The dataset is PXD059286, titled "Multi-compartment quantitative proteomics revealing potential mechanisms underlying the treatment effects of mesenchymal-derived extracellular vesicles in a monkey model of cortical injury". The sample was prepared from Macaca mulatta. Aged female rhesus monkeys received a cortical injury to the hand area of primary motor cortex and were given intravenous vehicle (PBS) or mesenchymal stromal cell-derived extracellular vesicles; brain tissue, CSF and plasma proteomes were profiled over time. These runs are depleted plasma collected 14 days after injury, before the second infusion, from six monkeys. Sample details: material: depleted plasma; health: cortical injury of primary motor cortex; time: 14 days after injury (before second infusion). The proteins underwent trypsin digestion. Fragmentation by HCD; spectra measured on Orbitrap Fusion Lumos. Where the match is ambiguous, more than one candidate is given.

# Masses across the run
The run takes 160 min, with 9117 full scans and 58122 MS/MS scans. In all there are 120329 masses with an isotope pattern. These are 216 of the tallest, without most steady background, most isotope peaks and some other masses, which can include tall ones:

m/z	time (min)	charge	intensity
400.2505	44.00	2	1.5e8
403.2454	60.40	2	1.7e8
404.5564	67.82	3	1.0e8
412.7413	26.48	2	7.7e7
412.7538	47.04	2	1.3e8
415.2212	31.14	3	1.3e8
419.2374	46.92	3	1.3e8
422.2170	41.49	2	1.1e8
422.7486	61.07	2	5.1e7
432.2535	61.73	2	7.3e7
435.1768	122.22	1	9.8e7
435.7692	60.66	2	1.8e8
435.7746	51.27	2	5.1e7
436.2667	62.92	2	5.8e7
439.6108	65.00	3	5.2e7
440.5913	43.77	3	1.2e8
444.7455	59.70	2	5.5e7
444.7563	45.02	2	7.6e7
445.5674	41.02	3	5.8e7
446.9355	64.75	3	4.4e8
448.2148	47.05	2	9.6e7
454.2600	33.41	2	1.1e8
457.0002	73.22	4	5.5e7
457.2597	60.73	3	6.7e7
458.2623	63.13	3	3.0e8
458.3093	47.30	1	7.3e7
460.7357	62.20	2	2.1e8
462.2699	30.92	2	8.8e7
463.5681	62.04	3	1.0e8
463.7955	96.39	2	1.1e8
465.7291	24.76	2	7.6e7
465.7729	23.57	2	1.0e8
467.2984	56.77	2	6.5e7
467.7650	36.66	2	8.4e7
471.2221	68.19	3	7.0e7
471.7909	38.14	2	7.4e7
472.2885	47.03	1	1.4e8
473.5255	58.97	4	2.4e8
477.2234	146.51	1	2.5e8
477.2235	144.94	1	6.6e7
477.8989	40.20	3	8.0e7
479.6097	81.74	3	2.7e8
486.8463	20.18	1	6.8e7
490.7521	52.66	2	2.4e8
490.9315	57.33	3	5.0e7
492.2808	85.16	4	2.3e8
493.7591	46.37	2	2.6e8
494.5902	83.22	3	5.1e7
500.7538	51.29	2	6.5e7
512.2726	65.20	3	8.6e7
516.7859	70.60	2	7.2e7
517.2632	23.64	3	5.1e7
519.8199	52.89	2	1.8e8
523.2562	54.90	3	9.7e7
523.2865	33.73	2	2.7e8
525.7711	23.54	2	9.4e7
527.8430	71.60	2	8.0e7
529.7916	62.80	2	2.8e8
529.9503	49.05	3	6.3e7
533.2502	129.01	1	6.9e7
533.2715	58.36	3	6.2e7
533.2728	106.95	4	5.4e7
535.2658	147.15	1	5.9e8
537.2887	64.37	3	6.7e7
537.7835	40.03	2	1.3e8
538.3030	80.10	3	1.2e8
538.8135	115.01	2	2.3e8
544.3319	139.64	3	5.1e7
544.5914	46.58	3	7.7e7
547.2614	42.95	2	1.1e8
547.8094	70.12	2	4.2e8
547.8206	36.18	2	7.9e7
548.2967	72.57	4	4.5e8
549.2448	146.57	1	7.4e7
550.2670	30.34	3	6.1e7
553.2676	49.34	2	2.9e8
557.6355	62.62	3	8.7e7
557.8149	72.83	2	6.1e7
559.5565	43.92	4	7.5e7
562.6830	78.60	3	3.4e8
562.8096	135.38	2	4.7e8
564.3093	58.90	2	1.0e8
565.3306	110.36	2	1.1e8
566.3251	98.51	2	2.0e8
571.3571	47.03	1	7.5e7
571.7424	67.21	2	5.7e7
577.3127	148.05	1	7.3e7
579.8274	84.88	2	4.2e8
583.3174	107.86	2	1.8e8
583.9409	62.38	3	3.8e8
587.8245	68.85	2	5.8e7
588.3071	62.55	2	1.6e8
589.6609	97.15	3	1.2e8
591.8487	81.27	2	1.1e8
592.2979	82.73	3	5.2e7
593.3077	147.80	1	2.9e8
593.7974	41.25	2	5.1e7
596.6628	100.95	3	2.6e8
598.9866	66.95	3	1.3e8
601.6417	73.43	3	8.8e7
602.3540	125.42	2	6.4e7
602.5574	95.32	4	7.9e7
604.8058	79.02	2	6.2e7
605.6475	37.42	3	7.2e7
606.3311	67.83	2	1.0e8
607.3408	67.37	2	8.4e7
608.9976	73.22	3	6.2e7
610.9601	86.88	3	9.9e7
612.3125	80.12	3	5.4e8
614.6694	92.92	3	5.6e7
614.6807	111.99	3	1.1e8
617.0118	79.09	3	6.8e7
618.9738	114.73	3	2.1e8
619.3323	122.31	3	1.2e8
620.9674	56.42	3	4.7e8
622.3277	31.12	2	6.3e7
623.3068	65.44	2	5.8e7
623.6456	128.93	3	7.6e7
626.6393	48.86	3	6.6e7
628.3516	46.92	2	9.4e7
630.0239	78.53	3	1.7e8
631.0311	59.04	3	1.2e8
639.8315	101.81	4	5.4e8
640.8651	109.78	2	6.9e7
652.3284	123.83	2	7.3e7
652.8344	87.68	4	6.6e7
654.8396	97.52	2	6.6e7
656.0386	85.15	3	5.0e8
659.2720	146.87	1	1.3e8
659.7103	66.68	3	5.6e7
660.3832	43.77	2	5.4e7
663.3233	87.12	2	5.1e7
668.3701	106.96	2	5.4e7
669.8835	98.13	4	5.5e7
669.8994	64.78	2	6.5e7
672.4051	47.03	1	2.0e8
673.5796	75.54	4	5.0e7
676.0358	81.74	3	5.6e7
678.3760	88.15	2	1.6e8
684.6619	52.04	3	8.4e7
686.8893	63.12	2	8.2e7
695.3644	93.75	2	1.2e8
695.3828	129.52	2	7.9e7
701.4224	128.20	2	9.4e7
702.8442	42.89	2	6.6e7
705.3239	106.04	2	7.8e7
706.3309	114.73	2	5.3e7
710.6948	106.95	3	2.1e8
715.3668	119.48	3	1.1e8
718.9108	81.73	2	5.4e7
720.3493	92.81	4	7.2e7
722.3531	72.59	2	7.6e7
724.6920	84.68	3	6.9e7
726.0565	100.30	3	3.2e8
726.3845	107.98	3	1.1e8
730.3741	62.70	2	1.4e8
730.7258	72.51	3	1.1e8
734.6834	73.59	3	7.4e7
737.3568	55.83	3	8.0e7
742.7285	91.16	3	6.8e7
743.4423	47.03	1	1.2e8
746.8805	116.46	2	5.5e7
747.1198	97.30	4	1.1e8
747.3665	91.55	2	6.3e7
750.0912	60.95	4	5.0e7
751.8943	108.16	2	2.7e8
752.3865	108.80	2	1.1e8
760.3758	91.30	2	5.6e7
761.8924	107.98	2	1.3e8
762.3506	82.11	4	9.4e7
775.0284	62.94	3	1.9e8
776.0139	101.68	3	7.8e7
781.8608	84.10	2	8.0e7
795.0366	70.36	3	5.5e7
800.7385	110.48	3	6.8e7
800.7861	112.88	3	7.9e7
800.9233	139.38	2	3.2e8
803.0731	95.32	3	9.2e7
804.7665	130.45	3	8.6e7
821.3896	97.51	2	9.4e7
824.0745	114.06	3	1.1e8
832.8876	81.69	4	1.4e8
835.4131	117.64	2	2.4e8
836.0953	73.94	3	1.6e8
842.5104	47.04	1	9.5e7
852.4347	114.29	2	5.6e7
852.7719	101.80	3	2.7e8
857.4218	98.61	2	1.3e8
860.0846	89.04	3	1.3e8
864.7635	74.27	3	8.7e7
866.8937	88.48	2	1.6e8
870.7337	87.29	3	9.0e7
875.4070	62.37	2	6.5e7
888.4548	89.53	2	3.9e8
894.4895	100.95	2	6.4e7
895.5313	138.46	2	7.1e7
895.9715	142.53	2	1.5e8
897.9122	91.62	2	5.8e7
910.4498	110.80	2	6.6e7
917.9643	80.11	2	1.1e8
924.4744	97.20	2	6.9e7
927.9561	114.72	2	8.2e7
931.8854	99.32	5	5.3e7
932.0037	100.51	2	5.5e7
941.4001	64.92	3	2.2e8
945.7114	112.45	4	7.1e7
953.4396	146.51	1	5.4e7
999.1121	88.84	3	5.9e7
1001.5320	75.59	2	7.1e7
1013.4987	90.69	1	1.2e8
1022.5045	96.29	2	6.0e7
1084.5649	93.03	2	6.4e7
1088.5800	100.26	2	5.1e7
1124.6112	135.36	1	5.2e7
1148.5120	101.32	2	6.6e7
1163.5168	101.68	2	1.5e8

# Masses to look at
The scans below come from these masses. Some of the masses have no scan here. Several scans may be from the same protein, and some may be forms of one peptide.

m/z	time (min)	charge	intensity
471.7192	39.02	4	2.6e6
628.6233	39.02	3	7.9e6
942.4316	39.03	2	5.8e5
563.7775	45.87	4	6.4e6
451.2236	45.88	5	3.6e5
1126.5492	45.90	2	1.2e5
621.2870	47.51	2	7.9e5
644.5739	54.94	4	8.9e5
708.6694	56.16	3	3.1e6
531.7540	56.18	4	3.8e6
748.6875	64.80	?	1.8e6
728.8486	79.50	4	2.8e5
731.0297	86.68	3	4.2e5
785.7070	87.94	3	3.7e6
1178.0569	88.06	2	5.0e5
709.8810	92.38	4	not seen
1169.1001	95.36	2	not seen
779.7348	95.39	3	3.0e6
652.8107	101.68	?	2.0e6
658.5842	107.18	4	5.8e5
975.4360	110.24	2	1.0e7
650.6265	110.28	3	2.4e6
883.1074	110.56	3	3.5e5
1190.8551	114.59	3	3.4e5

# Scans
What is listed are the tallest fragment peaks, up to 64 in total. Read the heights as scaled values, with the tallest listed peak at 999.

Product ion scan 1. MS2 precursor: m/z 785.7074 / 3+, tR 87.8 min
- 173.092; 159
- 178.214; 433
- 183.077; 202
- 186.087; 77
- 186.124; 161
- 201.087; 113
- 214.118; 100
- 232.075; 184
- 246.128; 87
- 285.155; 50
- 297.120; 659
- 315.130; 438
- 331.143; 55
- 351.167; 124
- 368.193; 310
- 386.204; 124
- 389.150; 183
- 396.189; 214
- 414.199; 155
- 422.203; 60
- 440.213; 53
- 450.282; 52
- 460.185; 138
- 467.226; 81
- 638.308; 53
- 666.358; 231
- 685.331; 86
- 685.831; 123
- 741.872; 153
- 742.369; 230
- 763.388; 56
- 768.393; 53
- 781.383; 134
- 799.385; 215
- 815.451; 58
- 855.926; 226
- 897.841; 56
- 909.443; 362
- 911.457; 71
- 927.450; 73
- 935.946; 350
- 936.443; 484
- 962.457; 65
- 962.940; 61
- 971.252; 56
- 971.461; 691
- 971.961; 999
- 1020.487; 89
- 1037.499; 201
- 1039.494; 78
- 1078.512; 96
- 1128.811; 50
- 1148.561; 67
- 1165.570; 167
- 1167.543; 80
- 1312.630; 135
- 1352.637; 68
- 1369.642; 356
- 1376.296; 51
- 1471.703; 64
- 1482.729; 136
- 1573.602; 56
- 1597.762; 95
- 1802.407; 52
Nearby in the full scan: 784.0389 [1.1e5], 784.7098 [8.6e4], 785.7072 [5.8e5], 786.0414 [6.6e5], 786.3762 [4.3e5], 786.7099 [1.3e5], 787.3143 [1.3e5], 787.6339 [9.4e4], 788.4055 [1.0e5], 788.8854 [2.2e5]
Hits:
1) EANVAC(cam)LDLGFQQGADSERFK | very strong, 99%
Protein: a variant or close relative of Complement factor I (EGK_16010, G7MTM3)
Assigned peaks:
y_17++ isotope	971.961
y_17++	971.461
b_3-H2O+	297.120
y_16++ isotope	936.443
b_3+	315.130
y_8+	909.443
y_12+	1369.642
y_16++	935.946
y_5+	666.358
y_13++ isotope	742.369
y_15++	855.926
y_14++	799.385
b_4-H2O+	396.189
b_2-H2O+	183.077
y_9+	1037.499
internal AC(cam)	232.075
internal C(cam)LD	389.150
y_10+	1165.570
internal NV-CO	186.124
a_2+	173.092
b_4+	414.199
y_13++	741.872
internal AC(cam)LD	460.185
y_13+	1482.729
y_11+	1312.630
y_6+	781.383
a_4+	386.204
y_12++ isotope	685.831
b_2+	201.087
internal NV	214.118
y_14+	1597.762
y_12++	685.331
b_5-H2O+	467.226
internal AN	186.087
y_17-H2O++	962.457
y_17-NH3++	962.940
internal VAC(cam)	331.143
y_3+	450.282
internal ANV	285.155

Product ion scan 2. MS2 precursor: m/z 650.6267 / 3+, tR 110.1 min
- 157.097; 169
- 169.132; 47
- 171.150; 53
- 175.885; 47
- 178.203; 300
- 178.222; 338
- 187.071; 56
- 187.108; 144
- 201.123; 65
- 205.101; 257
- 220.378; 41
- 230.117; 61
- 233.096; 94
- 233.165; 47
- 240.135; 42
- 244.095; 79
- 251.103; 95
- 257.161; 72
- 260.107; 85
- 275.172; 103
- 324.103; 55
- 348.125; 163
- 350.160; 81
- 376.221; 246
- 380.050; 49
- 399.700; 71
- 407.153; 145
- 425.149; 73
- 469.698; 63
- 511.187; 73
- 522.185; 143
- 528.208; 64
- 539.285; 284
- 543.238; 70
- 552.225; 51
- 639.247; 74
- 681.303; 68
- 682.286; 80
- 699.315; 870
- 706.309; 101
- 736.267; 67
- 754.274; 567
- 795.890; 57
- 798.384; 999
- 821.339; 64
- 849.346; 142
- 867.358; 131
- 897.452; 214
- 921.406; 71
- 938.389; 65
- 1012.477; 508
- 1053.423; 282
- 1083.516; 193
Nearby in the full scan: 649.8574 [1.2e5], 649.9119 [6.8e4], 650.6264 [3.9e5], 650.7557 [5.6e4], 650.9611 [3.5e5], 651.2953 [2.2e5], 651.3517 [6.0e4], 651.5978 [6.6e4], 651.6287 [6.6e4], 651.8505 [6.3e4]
Hits:
1) TMDYQDLADVVC(cam)YTQK | very strong, 99%
Protein: Complement factor I (EGK_16010, G7MTM3)
Assigned peaks:
y_6+	798.384
y_5+	699.315
b_6+	754.274
y_8+	1012.477
y_4+	539.285
b_9+	1053.423
a_2+	205.101
y_3+	376.221
y_7+	897.452
y_9+	1083.516
b_3+	348.125
internal DYQD	522.185
b_7-H2O+	849.346
b_7+	867.358
y_2+	275.172
b_2+	233.096
internal VC(cam)	260.107
y_5++	350.160
y_5-NH3+	682.286
internal QD	244.095
b_5+	639.247
internal C(cam)YT	425.149
b_4+	511.187
y_2-H2O+	257.161
y_6++	399.700
y_5-H2O+	681.303
b_6-H2O+	736.267
b_8+	938.389
internal AD	187.071
internal C(cam)Y	324.103

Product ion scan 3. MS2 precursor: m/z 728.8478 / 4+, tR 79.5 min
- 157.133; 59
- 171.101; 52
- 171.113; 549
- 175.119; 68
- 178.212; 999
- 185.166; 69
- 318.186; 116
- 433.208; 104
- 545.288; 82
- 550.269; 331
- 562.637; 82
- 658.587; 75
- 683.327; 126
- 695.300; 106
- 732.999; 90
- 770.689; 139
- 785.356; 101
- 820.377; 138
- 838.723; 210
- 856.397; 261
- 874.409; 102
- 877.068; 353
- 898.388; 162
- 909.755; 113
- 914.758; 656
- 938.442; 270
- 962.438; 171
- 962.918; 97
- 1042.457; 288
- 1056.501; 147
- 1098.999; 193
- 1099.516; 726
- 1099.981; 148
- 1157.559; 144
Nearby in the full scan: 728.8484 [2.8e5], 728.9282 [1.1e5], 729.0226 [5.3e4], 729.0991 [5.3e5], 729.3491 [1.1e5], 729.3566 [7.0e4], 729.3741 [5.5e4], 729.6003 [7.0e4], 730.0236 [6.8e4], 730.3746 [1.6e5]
Hits:
1) VALDGFILC(cam)KEGEDEHPQC(cam)LNSQPR | very strong, 99%
Protein: a variant or close relative of Leukocyte immunoglobulin like receptor A3 (LILRA4, F7H3I2)
Assigned peaks:
y_9+	1099.516
y_23+++	914.758
b_2+	171.113
y_22+++	877.068
y_9++	550.269
y_17++	1042.457
y_24+++	938.442
y_7-H2O+	856.397
y_21+++	838.723
y_18++	1098.999
y_16++	962.438
y_15++	898.388
b_19++	1099.981
y_19+++	770.689
y_11++	683.327
y_17+++	695.300
internal LDGF	433.208
y_7+	874.409
y_18+++	732.999
y_1+	175.119

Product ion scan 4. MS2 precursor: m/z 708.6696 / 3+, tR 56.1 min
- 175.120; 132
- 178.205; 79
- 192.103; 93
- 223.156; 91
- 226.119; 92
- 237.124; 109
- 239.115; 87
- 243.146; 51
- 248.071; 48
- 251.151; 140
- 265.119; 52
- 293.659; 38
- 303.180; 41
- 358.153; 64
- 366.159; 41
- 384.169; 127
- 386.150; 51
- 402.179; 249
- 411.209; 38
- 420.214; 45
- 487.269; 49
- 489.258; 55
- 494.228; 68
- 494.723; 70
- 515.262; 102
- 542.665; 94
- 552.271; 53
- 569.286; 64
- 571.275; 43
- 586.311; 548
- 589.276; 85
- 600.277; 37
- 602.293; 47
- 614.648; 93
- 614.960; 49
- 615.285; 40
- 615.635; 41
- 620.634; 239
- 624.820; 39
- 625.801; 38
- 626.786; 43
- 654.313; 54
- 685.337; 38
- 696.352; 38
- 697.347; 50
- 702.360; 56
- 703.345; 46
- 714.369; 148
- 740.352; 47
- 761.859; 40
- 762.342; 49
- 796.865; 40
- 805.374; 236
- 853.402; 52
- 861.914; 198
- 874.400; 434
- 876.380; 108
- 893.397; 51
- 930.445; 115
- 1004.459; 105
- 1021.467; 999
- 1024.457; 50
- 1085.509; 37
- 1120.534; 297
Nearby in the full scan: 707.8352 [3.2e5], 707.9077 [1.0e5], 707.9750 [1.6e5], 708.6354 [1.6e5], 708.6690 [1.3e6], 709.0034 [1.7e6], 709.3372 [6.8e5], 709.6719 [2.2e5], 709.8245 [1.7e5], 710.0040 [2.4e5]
Hits:
1) YTHLSC(cam)NKVFC(cam)QPWQR | very strong, 99%
Protein: Complement factor I (EGK_16010, G7MTM3)
Assigned peaks:
y_7+	1021.467
y_4+	586.311
y_6+	874.400
y_8+	1120.534
b_3+	402.179
y_14+++	620.634
y_12++	805.374
y_13++	861.914
y_5+	714.369
internal HL	251.151
y_1+	175.120
b_3-H2O+	384.169
y_14++	930.445
a_2+	237.124
b_7+	876.380
b_8+	1004.459
b_4+	515.262
internal QP	226.119
internal HL-CO	223.156
internal TH	239.115
b_8-NH3++	494.228
y_4-NH3+	569.286
y_3+	489.258
y_15+++	654.313
b_9++	552.271
b_2+	265.119
y_13-NH3++	853.402
internal NK	243.146
internal C(cam)QP	386.150
y_5-NH3+	697.347
a_4+	487.269
internal SC(cam)	248.071
b_5+	602.293
y_2+	303.180
y_11++	761.859
y_12-NH3++	796.865
y_9++	624.820
b_10++	625.801
y_4++	293.659
b_9-H2O+	1085.509

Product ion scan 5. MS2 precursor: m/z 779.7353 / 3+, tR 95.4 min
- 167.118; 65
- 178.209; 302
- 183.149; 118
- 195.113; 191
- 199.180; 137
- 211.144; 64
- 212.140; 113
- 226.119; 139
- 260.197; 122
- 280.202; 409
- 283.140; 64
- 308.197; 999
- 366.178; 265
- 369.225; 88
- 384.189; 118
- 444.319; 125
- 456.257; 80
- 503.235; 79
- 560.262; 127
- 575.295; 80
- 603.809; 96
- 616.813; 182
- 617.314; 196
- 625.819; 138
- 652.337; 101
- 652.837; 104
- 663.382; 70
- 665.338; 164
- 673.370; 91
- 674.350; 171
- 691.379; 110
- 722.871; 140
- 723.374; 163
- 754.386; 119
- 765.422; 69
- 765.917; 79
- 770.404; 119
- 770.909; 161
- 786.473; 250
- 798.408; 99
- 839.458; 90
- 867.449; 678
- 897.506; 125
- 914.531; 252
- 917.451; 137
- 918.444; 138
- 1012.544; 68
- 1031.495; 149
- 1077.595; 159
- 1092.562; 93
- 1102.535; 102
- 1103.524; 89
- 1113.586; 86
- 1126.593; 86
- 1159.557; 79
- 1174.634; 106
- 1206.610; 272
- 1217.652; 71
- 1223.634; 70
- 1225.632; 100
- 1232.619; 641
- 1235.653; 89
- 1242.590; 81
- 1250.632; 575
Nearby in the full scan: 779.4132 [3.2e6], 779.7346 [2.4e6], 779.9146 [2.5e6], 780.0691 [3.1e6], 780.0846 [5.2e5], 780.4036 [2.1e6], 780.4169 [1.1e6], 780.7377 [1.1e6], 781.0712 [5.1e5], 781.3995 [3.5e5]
Hits:
1) IIFHENYNAGTYQNDIALIK | very strong, 99%
Protein: Complement factor I (EGK_16010, G7MTM3)
Assigned peaks:
y_8+	914.531
y_7+	786.473
y_9+	1077.595
b_8+	1031.495
a_2+	199.180
b_7+	917.451
y_8-NH3+	897.506
y_4+	444.319
y_2+	260.197
b_6+	754.386
b_9+	1102.535
y_11+	1235.653
b_11-H2O+	1242.590
b_10+	1159.557
y_11-H2O+	1217.652

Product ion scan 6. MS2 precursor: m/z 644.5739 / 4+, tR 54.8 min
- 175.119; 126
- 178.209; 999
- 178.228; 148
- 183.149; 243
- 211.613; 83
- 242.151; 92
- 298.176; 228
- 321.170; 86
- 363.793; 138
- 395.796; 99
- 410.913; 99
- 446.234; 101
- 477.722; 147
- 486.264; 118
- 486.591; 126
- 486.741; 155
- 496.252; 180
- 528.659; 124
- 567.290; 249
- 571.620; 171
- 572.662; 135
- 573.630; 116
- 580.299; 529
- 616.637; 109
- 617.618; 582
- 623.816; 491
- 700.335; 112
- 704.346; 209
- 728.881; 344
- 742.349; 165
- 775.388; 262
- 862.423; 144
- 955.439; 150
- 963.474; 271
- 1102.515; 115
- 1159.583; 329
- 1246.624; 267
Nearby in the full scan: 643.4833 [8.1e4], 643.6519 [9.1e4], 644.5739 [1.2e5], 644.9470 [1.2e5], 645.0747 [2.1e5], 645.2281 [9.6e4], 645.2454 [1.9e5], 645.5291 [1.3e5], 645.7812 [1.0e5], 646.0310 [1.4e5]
Hits:
1) QSHKYQAEFPISPVTSAHAGTYR | strong, 90%
Protein: Leukocyte immunoglobulin like receptor A3 (LILRA4, F7H3I2)
Assigned peaks:
y_11++	580.299
y_12++	623.816
y_14++	728.881
y_11+	1159.583
y_9+	963.474
y_12+	1246.624
y_7+	775.388
y_5+	567.290
internal PIS	298.176
y_6+	704.346
y_4+	496.252
b_8-NH3+	955.439
b_8-H2O++	477.722
y_8+	862.423
y_1+	175.119
y_14+++	486.264
b_9-NH3+	1102.515
b_12-NH3++	700.335

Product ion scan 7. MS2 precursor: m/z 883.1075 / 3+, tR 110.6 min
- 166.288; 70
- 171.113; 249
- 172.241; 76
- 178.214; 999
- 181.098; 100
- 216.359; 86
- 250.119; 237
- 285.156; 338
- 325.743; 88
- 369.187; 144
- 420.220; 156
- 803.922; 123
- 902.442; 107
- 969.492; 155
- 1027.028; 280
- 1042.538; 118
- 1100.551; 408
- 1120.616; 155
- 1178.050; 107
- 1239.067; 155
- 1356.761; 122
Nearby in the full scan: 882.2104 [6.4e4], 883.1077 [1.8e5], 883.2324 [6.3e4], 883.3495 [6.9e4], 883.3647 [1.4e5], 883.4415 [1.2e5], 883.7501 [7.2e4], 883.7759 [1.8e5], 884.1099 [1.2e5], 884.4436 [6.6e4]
Hits:
1) VANYFDW(diox)ISYHVGRPLISQHNV | weak, 40%
2) something else | weak, 60%
Protein: Complement factor I (EGK_16010, G7MTM3), if the peptide is right
Assigned peaks:
y_18++	1100.551
b_3+	285.156
y_17++	1027.028
b_2+	171.113
y_10+	1120.616
y_16++	969.492
y_3+	369.187
y_14++	803.922
y_12+	1356.761

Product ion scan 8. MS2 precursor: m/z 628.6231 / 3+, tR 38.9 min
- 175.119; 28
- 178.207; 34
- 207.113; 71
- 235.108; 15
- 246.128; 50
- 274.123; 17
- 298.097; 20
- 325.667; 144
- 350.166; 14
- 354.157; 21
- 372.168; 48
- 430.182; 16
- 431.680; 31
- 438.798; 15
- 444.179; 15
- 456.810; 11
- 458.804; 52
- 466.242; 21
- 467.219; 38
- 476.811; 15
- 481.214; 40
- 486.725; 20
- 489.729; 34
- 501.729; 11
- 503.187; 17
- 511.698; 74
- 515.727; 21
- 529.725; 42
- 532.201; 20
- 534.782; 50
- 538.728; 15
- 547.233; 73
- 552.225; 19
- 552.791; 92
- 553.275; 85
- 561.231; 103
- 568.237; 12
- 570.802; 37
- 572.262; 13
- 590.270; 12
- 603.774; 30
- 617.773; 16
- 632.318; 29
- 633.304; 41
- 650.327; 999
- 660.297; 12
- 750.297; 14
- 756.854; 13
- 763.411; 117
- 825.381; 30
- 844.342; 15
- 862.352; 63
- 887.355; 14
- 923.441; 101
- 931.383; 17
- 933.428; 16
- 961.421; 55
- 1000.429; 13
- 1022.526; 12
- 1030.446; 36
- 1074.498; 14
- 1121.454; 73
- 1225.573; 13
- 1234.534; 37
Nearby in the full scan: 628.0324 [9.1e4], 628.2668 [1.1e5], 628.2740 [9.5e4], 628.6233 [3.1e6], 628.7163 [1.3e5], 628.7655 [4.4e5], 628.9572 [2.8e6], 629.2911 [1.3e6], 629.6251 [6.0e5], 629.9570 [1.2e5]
Hits:
1) SFHC(cam)KSDVC(cam)IPSQYR | very strong, 99%
Protein: Complement factor I (EGK_16010, G7MTM3)
Assigned peaks:
y_5+	650.327
y_5++	325.667
y_6+	763.411
b_9++	561.231
y_7+	923.441
y_4+	553.275
b_9+	1121.454
a_2+	207.113
b_7+	862.352
b_8+	961.421
internal C(cam)I-CO	246.128
b_3+	372.168
y_5-NH3+	633.304
b_8++	481.214
b_10+	1234.534
b_7++	431.680
y_13++	825.381
y_5-H2O+	632.318
y_1+	175.119
y_3+	466.242
b_3-H2O+	354.157
b_4+	532.201
internal HC(cam)	298.097
b_9-H2O++	552.225
internal C(cam)I	274.123
a_8+	933.428
b_10++	617.773
b_2+	235.108
b_7-H2O+	844.342
y_12++	756.854
b_5+	660.297

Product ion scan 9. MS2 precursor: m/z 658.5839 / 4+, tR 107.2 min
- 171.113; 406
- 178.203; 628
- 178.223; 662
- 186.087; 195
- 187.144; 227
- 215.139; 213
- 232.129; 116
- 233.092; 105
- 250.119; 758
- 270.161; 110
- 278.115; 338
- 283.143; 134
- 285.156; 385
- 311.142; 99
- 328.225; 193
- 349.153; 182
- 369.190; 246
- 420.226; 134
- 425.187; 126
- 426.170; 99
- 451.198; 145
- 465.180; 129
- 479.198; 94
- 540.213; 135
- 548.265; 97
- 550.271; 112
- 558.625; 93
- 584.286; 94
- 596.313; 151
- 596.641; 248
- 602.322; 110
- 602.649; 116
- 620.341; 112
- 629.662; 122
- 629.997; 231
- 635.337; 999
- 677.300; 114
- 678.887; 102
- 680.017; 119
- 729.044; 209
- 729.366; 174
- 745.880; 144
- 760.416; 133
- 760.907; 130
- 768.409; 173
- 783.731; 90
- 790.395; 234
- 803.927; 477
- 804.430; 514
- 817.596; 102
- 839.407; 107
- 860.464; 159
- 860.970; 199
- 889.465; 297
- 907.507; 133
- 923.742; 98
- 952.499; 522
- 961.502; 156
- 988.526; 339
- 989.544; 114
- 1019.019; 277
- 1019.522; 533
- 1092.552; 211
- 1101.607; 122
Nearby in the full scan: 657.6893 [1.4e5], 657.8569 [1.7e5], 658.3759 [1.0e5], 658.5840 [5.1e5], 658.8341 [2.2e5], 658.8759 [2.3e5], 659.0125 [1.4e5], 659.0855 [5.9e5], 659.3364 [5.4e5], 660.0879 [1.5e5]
Hits:
1) VANYFDW(ox)ISYHVGRPLISQHNV | strong, 90%
Protein: Complement factor I (EGK_16010, G7MTM3)
Assigned peaks:
y_17++ isotope	1019.522
y_16-H2O++	952.499
y_14++ isotope	804.430
y_14++	803.927
b_2+	171.113
b_3+	285.156
y_17++	1019.019
y_3+	369.190
y_18++	1092.552
y_15++ isotope	860.970
internal ANY	349.153
y_15++	860.464
y_16++	961.502
internal NYFD	540.213
y_8+	907.507
y_13++	760.416
internal FDW(ox)	465.180
y_2+	232.129
y_12++	678.887
internal YFD	426.170
y_5+	584.286

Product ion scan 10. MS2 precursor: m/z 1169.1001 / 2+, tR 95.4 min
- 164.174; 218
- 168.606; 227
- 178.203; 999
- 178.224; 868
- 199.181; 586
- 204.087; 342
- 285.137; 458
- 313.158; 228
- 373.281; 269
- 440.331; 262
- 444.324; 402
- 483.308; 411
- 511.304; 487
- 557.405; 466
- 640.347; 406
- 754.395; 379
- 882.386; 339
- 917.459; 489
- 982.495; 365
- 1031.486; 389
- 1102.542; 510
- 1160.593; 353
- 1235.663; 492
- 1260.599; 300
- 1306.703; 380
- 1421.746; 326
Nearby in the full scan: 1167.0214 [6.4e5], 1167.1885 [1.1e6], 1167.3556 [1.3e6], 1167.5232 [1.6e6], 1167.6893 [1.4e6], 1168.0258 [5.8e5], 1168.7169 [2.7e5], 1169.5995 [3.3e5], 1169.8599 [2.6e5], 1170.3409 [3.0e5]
The same neutral mass as scan 5, in a different charge state and at about the same time. Recurring here: scan 5's b_6+, b_7+, b_8+, b_9+, y_4+ and y_11+.
Hits:
1) IIFHENYNAGTYQNDIALIK | very strong, 99%
Protein: Complement factor I (EGK_16010, G7MTM3)
Assigned peaks:
a_2+	199.181
b_9+	1102.542
y_11+	1235.663
b_7+	917.459
b_4+	511.304
y_5+	557.405
internal FH	285.137
a_4+	483.308
b_5+	640.347
y_4+	444.324
b_8+	1031.486
y_12+	1306.703
b_6+	754.395
y_17++	982.495
prec-NH3++	1160.593
b_15-NH3++	882.386
b_11+	1260.599
y_3+	373.281

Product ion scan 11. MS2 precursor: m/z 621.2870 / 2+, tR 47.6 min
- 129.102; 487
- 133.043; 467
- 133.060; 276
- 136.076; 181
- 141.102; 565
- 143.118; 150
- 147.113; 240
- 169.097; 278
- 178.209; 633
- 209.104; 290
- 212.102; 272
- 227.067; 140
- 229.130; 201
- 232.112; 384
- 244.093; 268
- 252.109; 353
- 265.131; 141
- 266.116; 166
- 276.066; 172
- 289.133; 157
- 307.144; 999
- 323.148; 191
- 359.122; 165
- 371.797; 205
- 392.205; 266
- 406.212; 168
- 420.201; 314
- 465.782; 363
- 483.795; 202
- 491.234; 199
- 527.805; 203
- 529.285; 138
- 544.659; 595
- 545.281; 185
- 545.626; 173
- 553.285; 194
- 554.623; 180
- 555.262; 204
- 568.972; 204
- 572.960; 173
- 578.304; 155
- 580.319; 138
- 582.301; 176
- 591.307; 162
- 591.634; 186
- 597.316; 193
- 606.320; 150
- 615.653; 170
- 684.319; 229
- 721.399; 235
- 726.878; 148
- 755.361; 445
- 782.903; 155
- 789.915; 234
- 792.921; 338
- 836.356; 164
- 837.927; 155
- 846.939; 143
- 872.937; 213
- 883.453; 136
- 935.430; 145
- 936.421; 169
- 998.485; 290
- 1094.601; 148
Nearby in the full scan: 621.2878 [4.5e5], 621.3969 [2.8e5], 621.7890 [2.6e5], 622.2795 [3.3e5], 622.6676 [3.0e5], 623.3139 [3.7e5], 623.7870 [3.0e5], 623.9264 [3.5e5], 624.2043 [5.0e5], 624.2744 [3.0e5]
Hits:
1) DQDKAMFVC(cam)K | very strong, 99%
Protein: Complement factor I (EGK_16010, G7MTM3)
Assigned peaks:
y_2+	307.144
y_1-H2O+	129.102
immonium C(cam)	133.043
y_6+	755.361
y_8+	998.485
b_2+	244.093
y_1+	147.113
y_5+	684.319
y_9-NH3++	555.262
y_8-NH3++	491.234
y_4+	553.285
y_3+	406.212
b_3+	359.122
b_7+	836.356
y_2-H2O+	289.133
b_8+	935.430
b_2-NH3+	227.067
y_7+	883.453

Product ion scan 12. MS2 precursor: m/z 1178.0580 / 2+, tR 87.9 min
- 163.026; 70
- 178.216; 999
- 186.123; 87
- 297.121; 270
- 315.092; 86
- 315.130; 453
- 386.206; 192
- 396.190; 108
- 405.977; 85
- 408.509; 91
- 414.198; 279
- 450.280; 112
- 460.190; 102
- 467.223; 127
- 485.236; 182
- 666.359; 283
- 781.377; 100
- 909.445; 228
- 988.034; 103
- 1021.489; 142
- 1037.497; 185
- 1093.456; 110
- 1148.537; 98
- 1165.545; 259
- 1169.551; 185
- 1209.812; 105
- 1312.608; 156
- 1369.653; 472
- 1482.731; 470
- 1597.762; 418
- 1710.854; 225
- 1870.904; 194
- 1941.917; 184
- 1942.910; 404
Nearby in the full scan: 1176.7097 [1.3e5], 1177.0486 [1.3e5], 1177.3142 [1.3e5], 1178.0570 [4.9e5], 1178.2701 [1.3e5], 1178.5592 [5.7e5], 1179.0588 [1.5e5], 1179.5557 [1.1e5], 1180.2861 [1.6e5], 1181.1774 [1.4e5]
The same neutral mass as scan 1, at another charge and at about the same time. Shared peaks include that scan's y_5+, y_6+, y_8+, y_9+, y_10+, y_12+, y_13+ and y_14+.
Hits:
1) EANVAC(cam)LDLGFQQGADSERFK | very strong, 99%
Protein: a variant or close relative of Complement factor I (EGK_16010, G7MTM3)
Assigned peaks:
y_12+	1369.653
y_13+	1482.731
b_3+	315.130
y_14+	1597.762
y_17+ isotope	1942.910
y_5+	666.359
b_4+	414.198
b_3-H2O+	297.121
y_10+	1165.545
y_8+	909.445
y_15+	1710.854
y_16+	1870.904
a_4+	386.206
prec-NH3++	1169.551
y_9+	1037.497
y_17+	1941.917
b_5+	485.236
b_5-H2O+	467.223
y_3+	450.280
b_4-H2O+	396.190
internal AC(cam)LD	460.190
y_6+	781.377
y_10-NH3+	1148.537

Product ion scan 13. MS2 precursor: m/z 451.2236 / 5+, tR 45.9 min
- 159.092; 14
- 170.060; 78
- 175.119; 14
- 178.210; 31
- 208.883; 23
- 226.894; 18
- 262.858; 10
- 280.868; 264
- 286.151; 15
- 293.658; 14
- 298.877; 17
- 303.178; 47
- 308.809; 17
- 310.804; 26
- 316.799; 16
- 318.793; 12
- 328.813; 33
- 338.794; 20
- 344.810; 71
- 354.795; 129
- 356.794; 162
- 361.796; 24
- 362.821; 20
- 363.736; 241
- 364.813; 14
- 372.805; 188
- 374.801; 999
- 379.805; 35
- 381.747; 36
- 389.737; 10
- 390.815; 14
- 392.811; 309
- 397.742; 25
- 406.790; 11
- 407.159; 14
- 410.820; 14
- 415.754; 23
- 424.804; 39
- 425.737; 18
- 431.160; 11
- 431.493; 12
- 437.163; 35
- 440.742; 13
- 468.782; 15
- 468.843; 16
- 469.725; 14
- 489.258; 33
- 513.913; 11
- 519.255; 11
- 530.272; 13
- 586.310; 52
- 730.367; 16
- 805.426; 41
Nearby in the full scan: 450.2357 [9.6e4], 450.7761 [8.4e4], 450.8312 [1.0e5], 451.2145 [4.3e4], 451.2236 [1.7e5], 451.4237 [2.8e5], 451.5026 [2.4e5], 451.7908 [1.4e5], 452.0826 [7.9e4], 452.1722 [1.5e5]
Relative to scan 4, this peptide measures about 128.09 Da heavier. The peaks in common include that scan's y_1+, y_2+, y_3+, y_4+ and y_4++. Shifted by that mass: scan 4's b_3+ to 530.272 (b_4+ here).
Hits:
1) KYTHLSC(cam)NKVFC(cam)QPWQR | strong, 90%
Protein: Complement factor I (EGK_16010, G7MTM3)
Assigned peaks:
y_4+	586.310
y_2+	303.178
y_3+	489.258
y_2-NH3+	286.151
immonium W	159.092
y_1+	175.119
y_4++	293.658
b_4+	530.272

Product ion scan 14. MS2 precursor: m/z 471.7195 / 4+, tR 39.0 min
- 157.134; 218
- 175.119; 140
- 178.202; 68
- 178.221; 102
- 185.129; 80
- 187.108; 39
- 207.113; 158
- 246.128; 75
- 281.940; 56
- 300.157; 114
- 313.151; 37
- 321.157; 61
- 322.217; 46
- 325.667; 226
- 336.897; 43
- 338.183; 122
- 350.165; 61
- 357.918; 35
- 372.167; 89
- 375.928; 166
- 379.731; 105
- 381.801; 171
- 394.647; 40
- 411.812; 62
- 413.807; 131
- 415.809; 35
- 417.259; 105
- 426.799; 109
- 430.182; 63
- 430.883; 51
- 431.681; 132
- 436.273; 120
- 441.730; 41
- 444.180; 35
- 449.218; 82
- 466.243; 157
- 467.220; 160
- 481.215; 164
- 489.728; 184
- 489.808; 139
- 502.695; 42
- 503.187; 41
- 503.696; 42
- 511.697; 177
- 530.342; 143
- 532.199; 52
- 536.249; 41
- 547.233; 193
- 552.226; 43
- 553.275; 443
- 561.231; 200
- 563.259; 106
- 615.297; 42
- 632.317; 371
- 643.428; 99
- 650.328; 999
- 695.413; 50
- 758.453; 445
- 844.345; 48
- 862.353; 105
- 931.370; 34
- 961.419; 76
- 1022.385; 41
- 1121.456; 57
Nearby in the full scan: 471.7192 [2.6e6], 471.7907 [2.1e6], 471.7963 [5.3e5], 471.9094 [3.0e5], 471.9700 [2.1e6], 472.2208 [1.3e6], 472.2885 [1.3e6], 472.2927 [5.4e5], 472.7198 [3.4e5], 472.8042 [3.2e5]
Same neutral mass as scan 8, at another charge and at about the same time. The peaks in common include that scan's b_8++, b_9+, b_9++, y_1+, y_3+, y_4+, y_5+ and y_5++.
Hits:
1) SFHC(cam)KSDVC(cam)IPSQYR | very strong, 99%
Protein: Complement factor I (EGK_16010, G7MTM3)
Assigned peaks:
y_5+	650.328
y_4+	553.275
y_5-H2O+	632.317
y_5++	325.667
b_9++	561.231
b_8++	481.215
prec-H2O++++	467.220
a_2+	207.113
y_3+	466.243
y_1+	175.119
b_7++	431.681
y_2+	338.183
b_7+	862.353
b_3+	372.167
y_3-NH3+	449.218
b_8+	961.419
y_2-NH3+	321.157
b_9+	1121.456
b_4+	532.199
b_7-H2O+	844.345
b_9-H2O++	552.226
y_4-NH3+	536.249
internal PSQ	313.151

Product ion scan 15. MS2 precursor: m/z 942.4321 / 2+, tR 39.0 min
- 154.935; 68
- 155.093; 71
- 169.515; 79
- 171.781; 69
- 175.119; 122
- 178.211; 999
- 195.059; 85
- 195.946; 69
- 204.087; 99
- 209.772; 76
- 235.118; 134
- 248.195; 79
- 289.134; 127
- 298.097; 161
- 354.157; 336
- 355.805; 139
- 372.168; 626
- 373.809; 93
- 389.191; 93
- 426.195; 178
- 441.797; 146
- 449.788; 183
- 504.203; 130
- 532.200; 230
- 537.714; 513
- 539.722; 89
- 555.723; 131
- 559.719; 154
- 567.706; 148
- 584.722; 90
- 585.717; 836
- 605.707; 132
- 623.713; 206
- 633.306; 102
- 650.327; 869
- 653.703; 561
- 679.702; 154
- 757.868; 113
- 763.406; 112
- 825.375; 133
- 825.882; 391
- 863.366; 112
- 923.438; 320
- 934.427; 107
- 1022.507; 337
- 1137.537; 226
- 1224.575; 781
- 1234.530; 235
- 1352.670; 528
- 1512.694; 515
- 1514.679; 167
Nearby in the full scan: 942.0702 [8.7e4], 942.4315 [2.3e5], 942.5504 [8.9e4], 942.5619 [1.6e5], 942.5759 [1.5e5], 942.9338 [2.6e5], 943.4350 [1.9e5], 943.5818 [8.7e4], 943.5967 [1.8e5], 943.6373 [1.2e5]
The same neutral mass as scan 14, in a different charge state and at about the same time. Recurring here: scan 14's b_3+, b_4+, y_1+ and y_5+.
Hits:
1) SFHC(cam)KSDVC(cam)IPSQYR | very strong, 99%
Protein: Complement factor I (EGK_16010, G7MTM3)
Assigned peaks:
y_5+	650.327
y_10+	1224.575
b_3+	372.168
y_11+	1352.670
y_12+	1512.694
y_8+	1022.507
b_3-H2O+	354.157
y_7+	923.438
b_10+	1234.530
b_4+	532.200
y_9+	1137.537
internal HC(cam)K	426.195
internal HC(cam)	298.097
y_13++	825.375
a_4+	504.203
internal C(cam)K	289.134
y_1+	175.119
y_6+	763.406
y_5-NH3+	633.306

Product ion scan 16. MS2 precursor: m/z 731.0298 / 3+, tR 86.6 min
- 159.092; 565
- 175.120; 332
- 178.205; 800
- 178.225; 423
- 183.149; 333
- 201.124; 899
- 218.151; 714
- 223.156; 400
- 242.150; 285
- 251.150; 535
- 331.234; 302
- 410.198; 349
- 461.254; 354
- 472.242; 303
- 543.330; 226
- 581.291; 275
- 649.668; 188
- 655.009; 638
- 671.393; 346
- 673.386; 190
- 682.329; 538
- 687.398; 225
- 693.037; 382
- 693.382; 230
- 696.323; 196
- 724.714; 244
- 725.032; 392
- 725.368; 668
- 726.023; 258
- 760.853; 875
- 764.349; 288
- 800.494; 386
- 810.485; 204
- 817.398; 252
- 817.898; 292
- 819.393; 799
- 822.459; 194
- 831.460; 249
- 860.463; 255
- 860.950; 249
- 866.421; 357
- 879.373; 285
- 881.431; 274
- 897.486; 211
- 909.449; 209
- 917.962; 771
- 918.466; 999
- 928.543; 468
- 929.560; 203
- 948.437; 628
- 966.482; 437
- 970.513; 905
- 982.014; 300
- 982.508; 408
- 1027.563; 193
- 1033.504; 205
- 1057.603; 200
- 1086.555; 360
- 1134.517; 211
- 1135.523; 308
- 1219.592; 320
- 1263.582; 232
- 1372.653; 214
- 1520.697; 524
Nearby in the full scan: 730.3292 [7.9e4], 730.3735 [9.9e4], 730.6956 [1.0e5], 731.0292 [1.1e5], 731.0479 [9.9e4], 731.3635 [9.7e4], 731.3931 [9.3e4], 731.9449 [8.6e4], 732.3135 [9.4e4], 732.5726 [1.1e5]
Hits:
1) KGQFPIPSTTWEHTGWYR | very strong, 99%
Protein: a variant or close relative of Leukocyte immunoglobulin like receptor A3 (LILRA4, F7H3I2)
Assigned peaks:
y_12++	760.853
y_6+	819.393
prec-H2O+++ isotope	725.368
y_7+	948.437
immonium W	159.092
y_5+	682.329
y_12+	1520.697
prec-H2O+++	725.032
b_4+	461.254
y_6++	410.198
b_6+	671.393
y_1+	175.120
y_13++ isotope	817.898
y_4+	581.291
y_13++	817.398
y_8+	1134.517

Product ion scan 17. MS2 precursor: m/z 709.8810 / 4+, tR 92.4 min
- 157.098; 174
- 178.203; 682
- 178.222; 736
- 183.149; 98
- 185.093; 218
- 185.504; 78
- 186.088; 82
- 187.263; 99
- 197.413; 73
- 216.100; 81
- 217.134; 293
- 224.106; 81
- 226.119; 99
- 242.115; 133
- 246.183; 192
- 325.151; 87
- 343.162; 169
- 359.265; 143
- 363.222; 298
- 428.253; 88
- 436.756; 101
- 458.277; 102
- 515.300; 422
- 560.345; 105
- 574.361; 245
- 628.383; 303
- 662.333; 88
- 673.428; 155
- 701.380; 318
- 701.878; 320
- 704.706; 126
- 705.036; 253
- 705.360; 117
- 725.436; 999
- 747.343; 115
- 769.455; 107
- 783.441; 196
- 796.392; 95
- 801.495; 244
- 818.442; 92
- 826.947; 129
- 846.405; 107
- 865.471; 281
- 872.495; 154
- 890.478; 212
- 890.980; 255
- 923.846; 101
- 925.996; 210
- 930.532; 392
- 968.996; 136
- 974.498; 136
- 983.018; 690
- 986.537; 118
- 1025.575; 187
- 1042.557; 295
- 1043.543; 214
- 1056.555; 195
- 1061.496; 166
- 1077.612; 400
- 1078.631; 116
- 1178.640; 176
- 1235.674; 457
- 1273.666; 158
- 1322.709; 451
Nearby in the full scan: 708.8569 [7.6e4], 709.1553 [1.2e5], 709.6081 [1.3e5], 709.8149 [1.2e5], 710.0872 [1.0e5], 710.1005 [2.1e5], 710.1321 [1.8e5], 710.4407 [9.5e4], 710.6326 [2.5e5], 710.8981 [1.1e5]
Hits:
1) DFLQRPGRQPQAGLSQANFPLGPVSR | strong, 90%
Protein: Leukocyte immunoglobulin like receptor A3 (LILRA4, F7H3I2)
Assigned peaks:
y_7+	725.436
b_18++	983.018
b_25-H2O++	1322.709
y_5+	515.300
y_6+	628.383
y_7++	363.222
b_16++ isotope	890.980
b_19+++ isotope	705.036
b_16++	890.478
b_17++	925.996
b_19++	1056.555
b_10-NH3+	1178.640
y_8+	872.495
b_18-NH3++	974.498
b_19+++	704.706
y_9+	986.537
y_4+	458.277
y_8++	436.756
y_8-NH3++	428.253

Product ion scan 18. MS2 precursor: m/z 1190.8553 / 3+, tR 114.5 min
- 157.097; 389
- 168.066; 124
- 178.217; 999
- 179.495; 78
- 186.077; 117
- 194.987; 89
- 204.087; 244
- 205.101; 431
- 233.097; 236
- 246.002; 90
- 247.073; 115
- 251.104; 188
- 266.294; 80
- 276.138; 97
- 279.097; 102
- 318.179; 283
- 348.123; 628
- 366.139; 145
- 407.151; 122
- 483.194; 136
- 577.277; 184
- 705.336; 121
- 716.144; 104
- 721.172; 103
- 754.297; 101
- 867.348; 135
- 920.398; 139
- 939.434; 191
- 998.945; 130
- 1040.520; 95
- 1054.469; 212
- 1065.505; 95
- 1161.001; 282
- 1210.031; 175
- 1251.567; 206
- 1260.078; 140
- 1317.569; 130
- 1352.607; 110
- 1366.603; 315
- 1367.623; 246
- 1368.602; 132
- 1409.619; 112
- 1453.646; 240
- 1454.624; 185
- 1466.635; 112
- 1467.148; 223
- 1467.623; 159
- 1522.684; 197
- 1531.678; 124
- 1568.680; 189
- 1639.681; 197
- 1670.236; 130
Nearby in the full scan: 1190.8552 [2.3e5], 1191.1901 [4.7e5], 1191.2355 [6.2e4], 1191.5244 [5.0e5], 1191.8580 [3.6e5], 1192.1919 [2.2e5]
Relative to scan 2, the neutral mass is about 1620.69 Da heavier. The peaks in common include that scan's b_2+, b_3+ and b_7+. Moved by the same mass, divided by the ion's charge: that scan's y_6++ to 1210.031 (y_21++ here).
Hits:
1) TMDYQDLADVVC(cam)YTQKADSPTNDSFQC(cam)VNGK | very strong, 99%
Protein: Complement factor I (EGK_16010, G7MTM3)
Assigned peaks:
b_3+	348.123
a_2+	205.101
y_12+	1366.603
y_3+	318.179
y_13+	1453.646
b_2+	233.097
y_26++ isotope	1467.148
y_9+	1054.469
b_11+	1251.567
y_15+	1639.681
y_8+	939.434
y_14+	1568.680
internal DY-CO	251.104
y_5+	577.277
y_21++	1210.031
b_8-H2O+	920.398
b_7+	867.348
y_18++	998.945
y_6+	705.336
internal MD	247.073
y_26++	1466.635
y_24++	1352.607
internal DY	279.097

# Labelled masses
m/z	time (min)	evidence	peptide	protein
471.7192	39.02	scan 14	SFHC(cam)KSDVC(cam)IPSQYR	Complement factor I (G7MTM3)
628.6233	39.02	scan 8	SFHC(cam)KSDVC(cam)IPSQYR	Complement factor I (G7MTM3)
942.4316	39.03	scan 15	SFHC(cam)KSDVC(cam)IPSQYR	Complement factor I (G7MTM3)
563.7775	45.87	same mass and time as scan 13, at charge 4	KYTHLSC(cam)NKVFC(cam)QPWQR	Complement factor I (G7MTM3)
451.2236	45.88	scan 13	KYTHLSC(cam)NKVFC(cam)QPWQR	Complement factor I (G7MTM3)
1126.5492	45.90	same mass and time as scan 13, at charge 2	KYTHLSC(cam)NKVFC(cam)QPWQR	Complement factor I (G7MTM3)
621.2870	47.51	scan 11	DQDKAMFVC(cam)K	Complement factor I (G7MTM3)
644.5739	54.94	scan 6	QSHKYQAEFPISPVTSAHAGTYR	LILRA4
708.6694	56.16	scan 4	YTHLSC(cam)NKVFC(cam)QPWQR	Complement factor I (G7MTM3)
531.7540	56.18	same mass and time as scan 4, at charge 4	YTHLSC(cam)NKVFC(cam)QPWQR	Complement factor I (G7MTM3)
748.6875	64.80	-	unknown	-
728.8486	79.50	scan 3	VALDGFILC(cam)KEGEDEHPQC(cam)LNSQPR	a variant or close relative of LILRA4
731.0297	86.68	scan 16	KGQFPIPSTTWEHTGWYR	a variant or close relative of LILRA4
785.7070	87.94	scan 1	EANVAC(cam)LDLGFQQGADSERFK	a variant or close relative of Complement factor I (G7MTM3)
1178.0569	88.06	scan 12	EANVAC(cam)LDLGFQQGADSERFK	a variant or close relative of Complement factor I (G7MTM3)
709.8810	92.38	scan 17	DFLQRPGRQPQAGLSQANFPLGPVSR	LILRA4
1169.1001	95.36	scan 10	IIFHENYNAGTYQNDIALIK	Complement factor I (G7MTM3)
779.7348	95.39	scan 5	IIFHENYNAGTYQNDIALIK	Complement factor I (G7MTM3)
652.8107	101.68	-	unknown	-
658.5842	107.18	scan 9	VANYFDW(ox)ISYHVGRPLISQHNV	Complement factor I (G7MTM3)
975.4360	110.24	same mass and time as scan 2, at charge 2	TMDYQDLADVVC(cam)YTQK	Complement factor I (G7MTM3)
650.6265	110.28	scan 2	TMDYQDLADVVC(cam)YTQK	Complement factor I (G7MTM3)
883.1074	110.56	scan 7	VANYFDW(diox)ISYHVGRPLISQHNV (only a guess)	Complement factor I (G7MTM3), if the peptide is right
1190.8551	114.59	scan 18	TMDYQDLADVVC(cam)YTQKADSPTNDSFQC(cam)VNGK	Complement factor I (G7MTM3)

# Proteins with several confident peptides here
- Scans 1, 2, 4, 5, 8, 9, 10, 11, 12, 13, 14, 15 and 18: 9 peptides of Complement factor I (EGK_16010, G7MTM3) or of its close relatives. Scan 7 may belong here too.
- Scans 3, 6, 16 and 17: 4 peptides of Leukocyte immunoglobulin like receptor A3 (LILRA4, F7H3I2) or of its close relatives.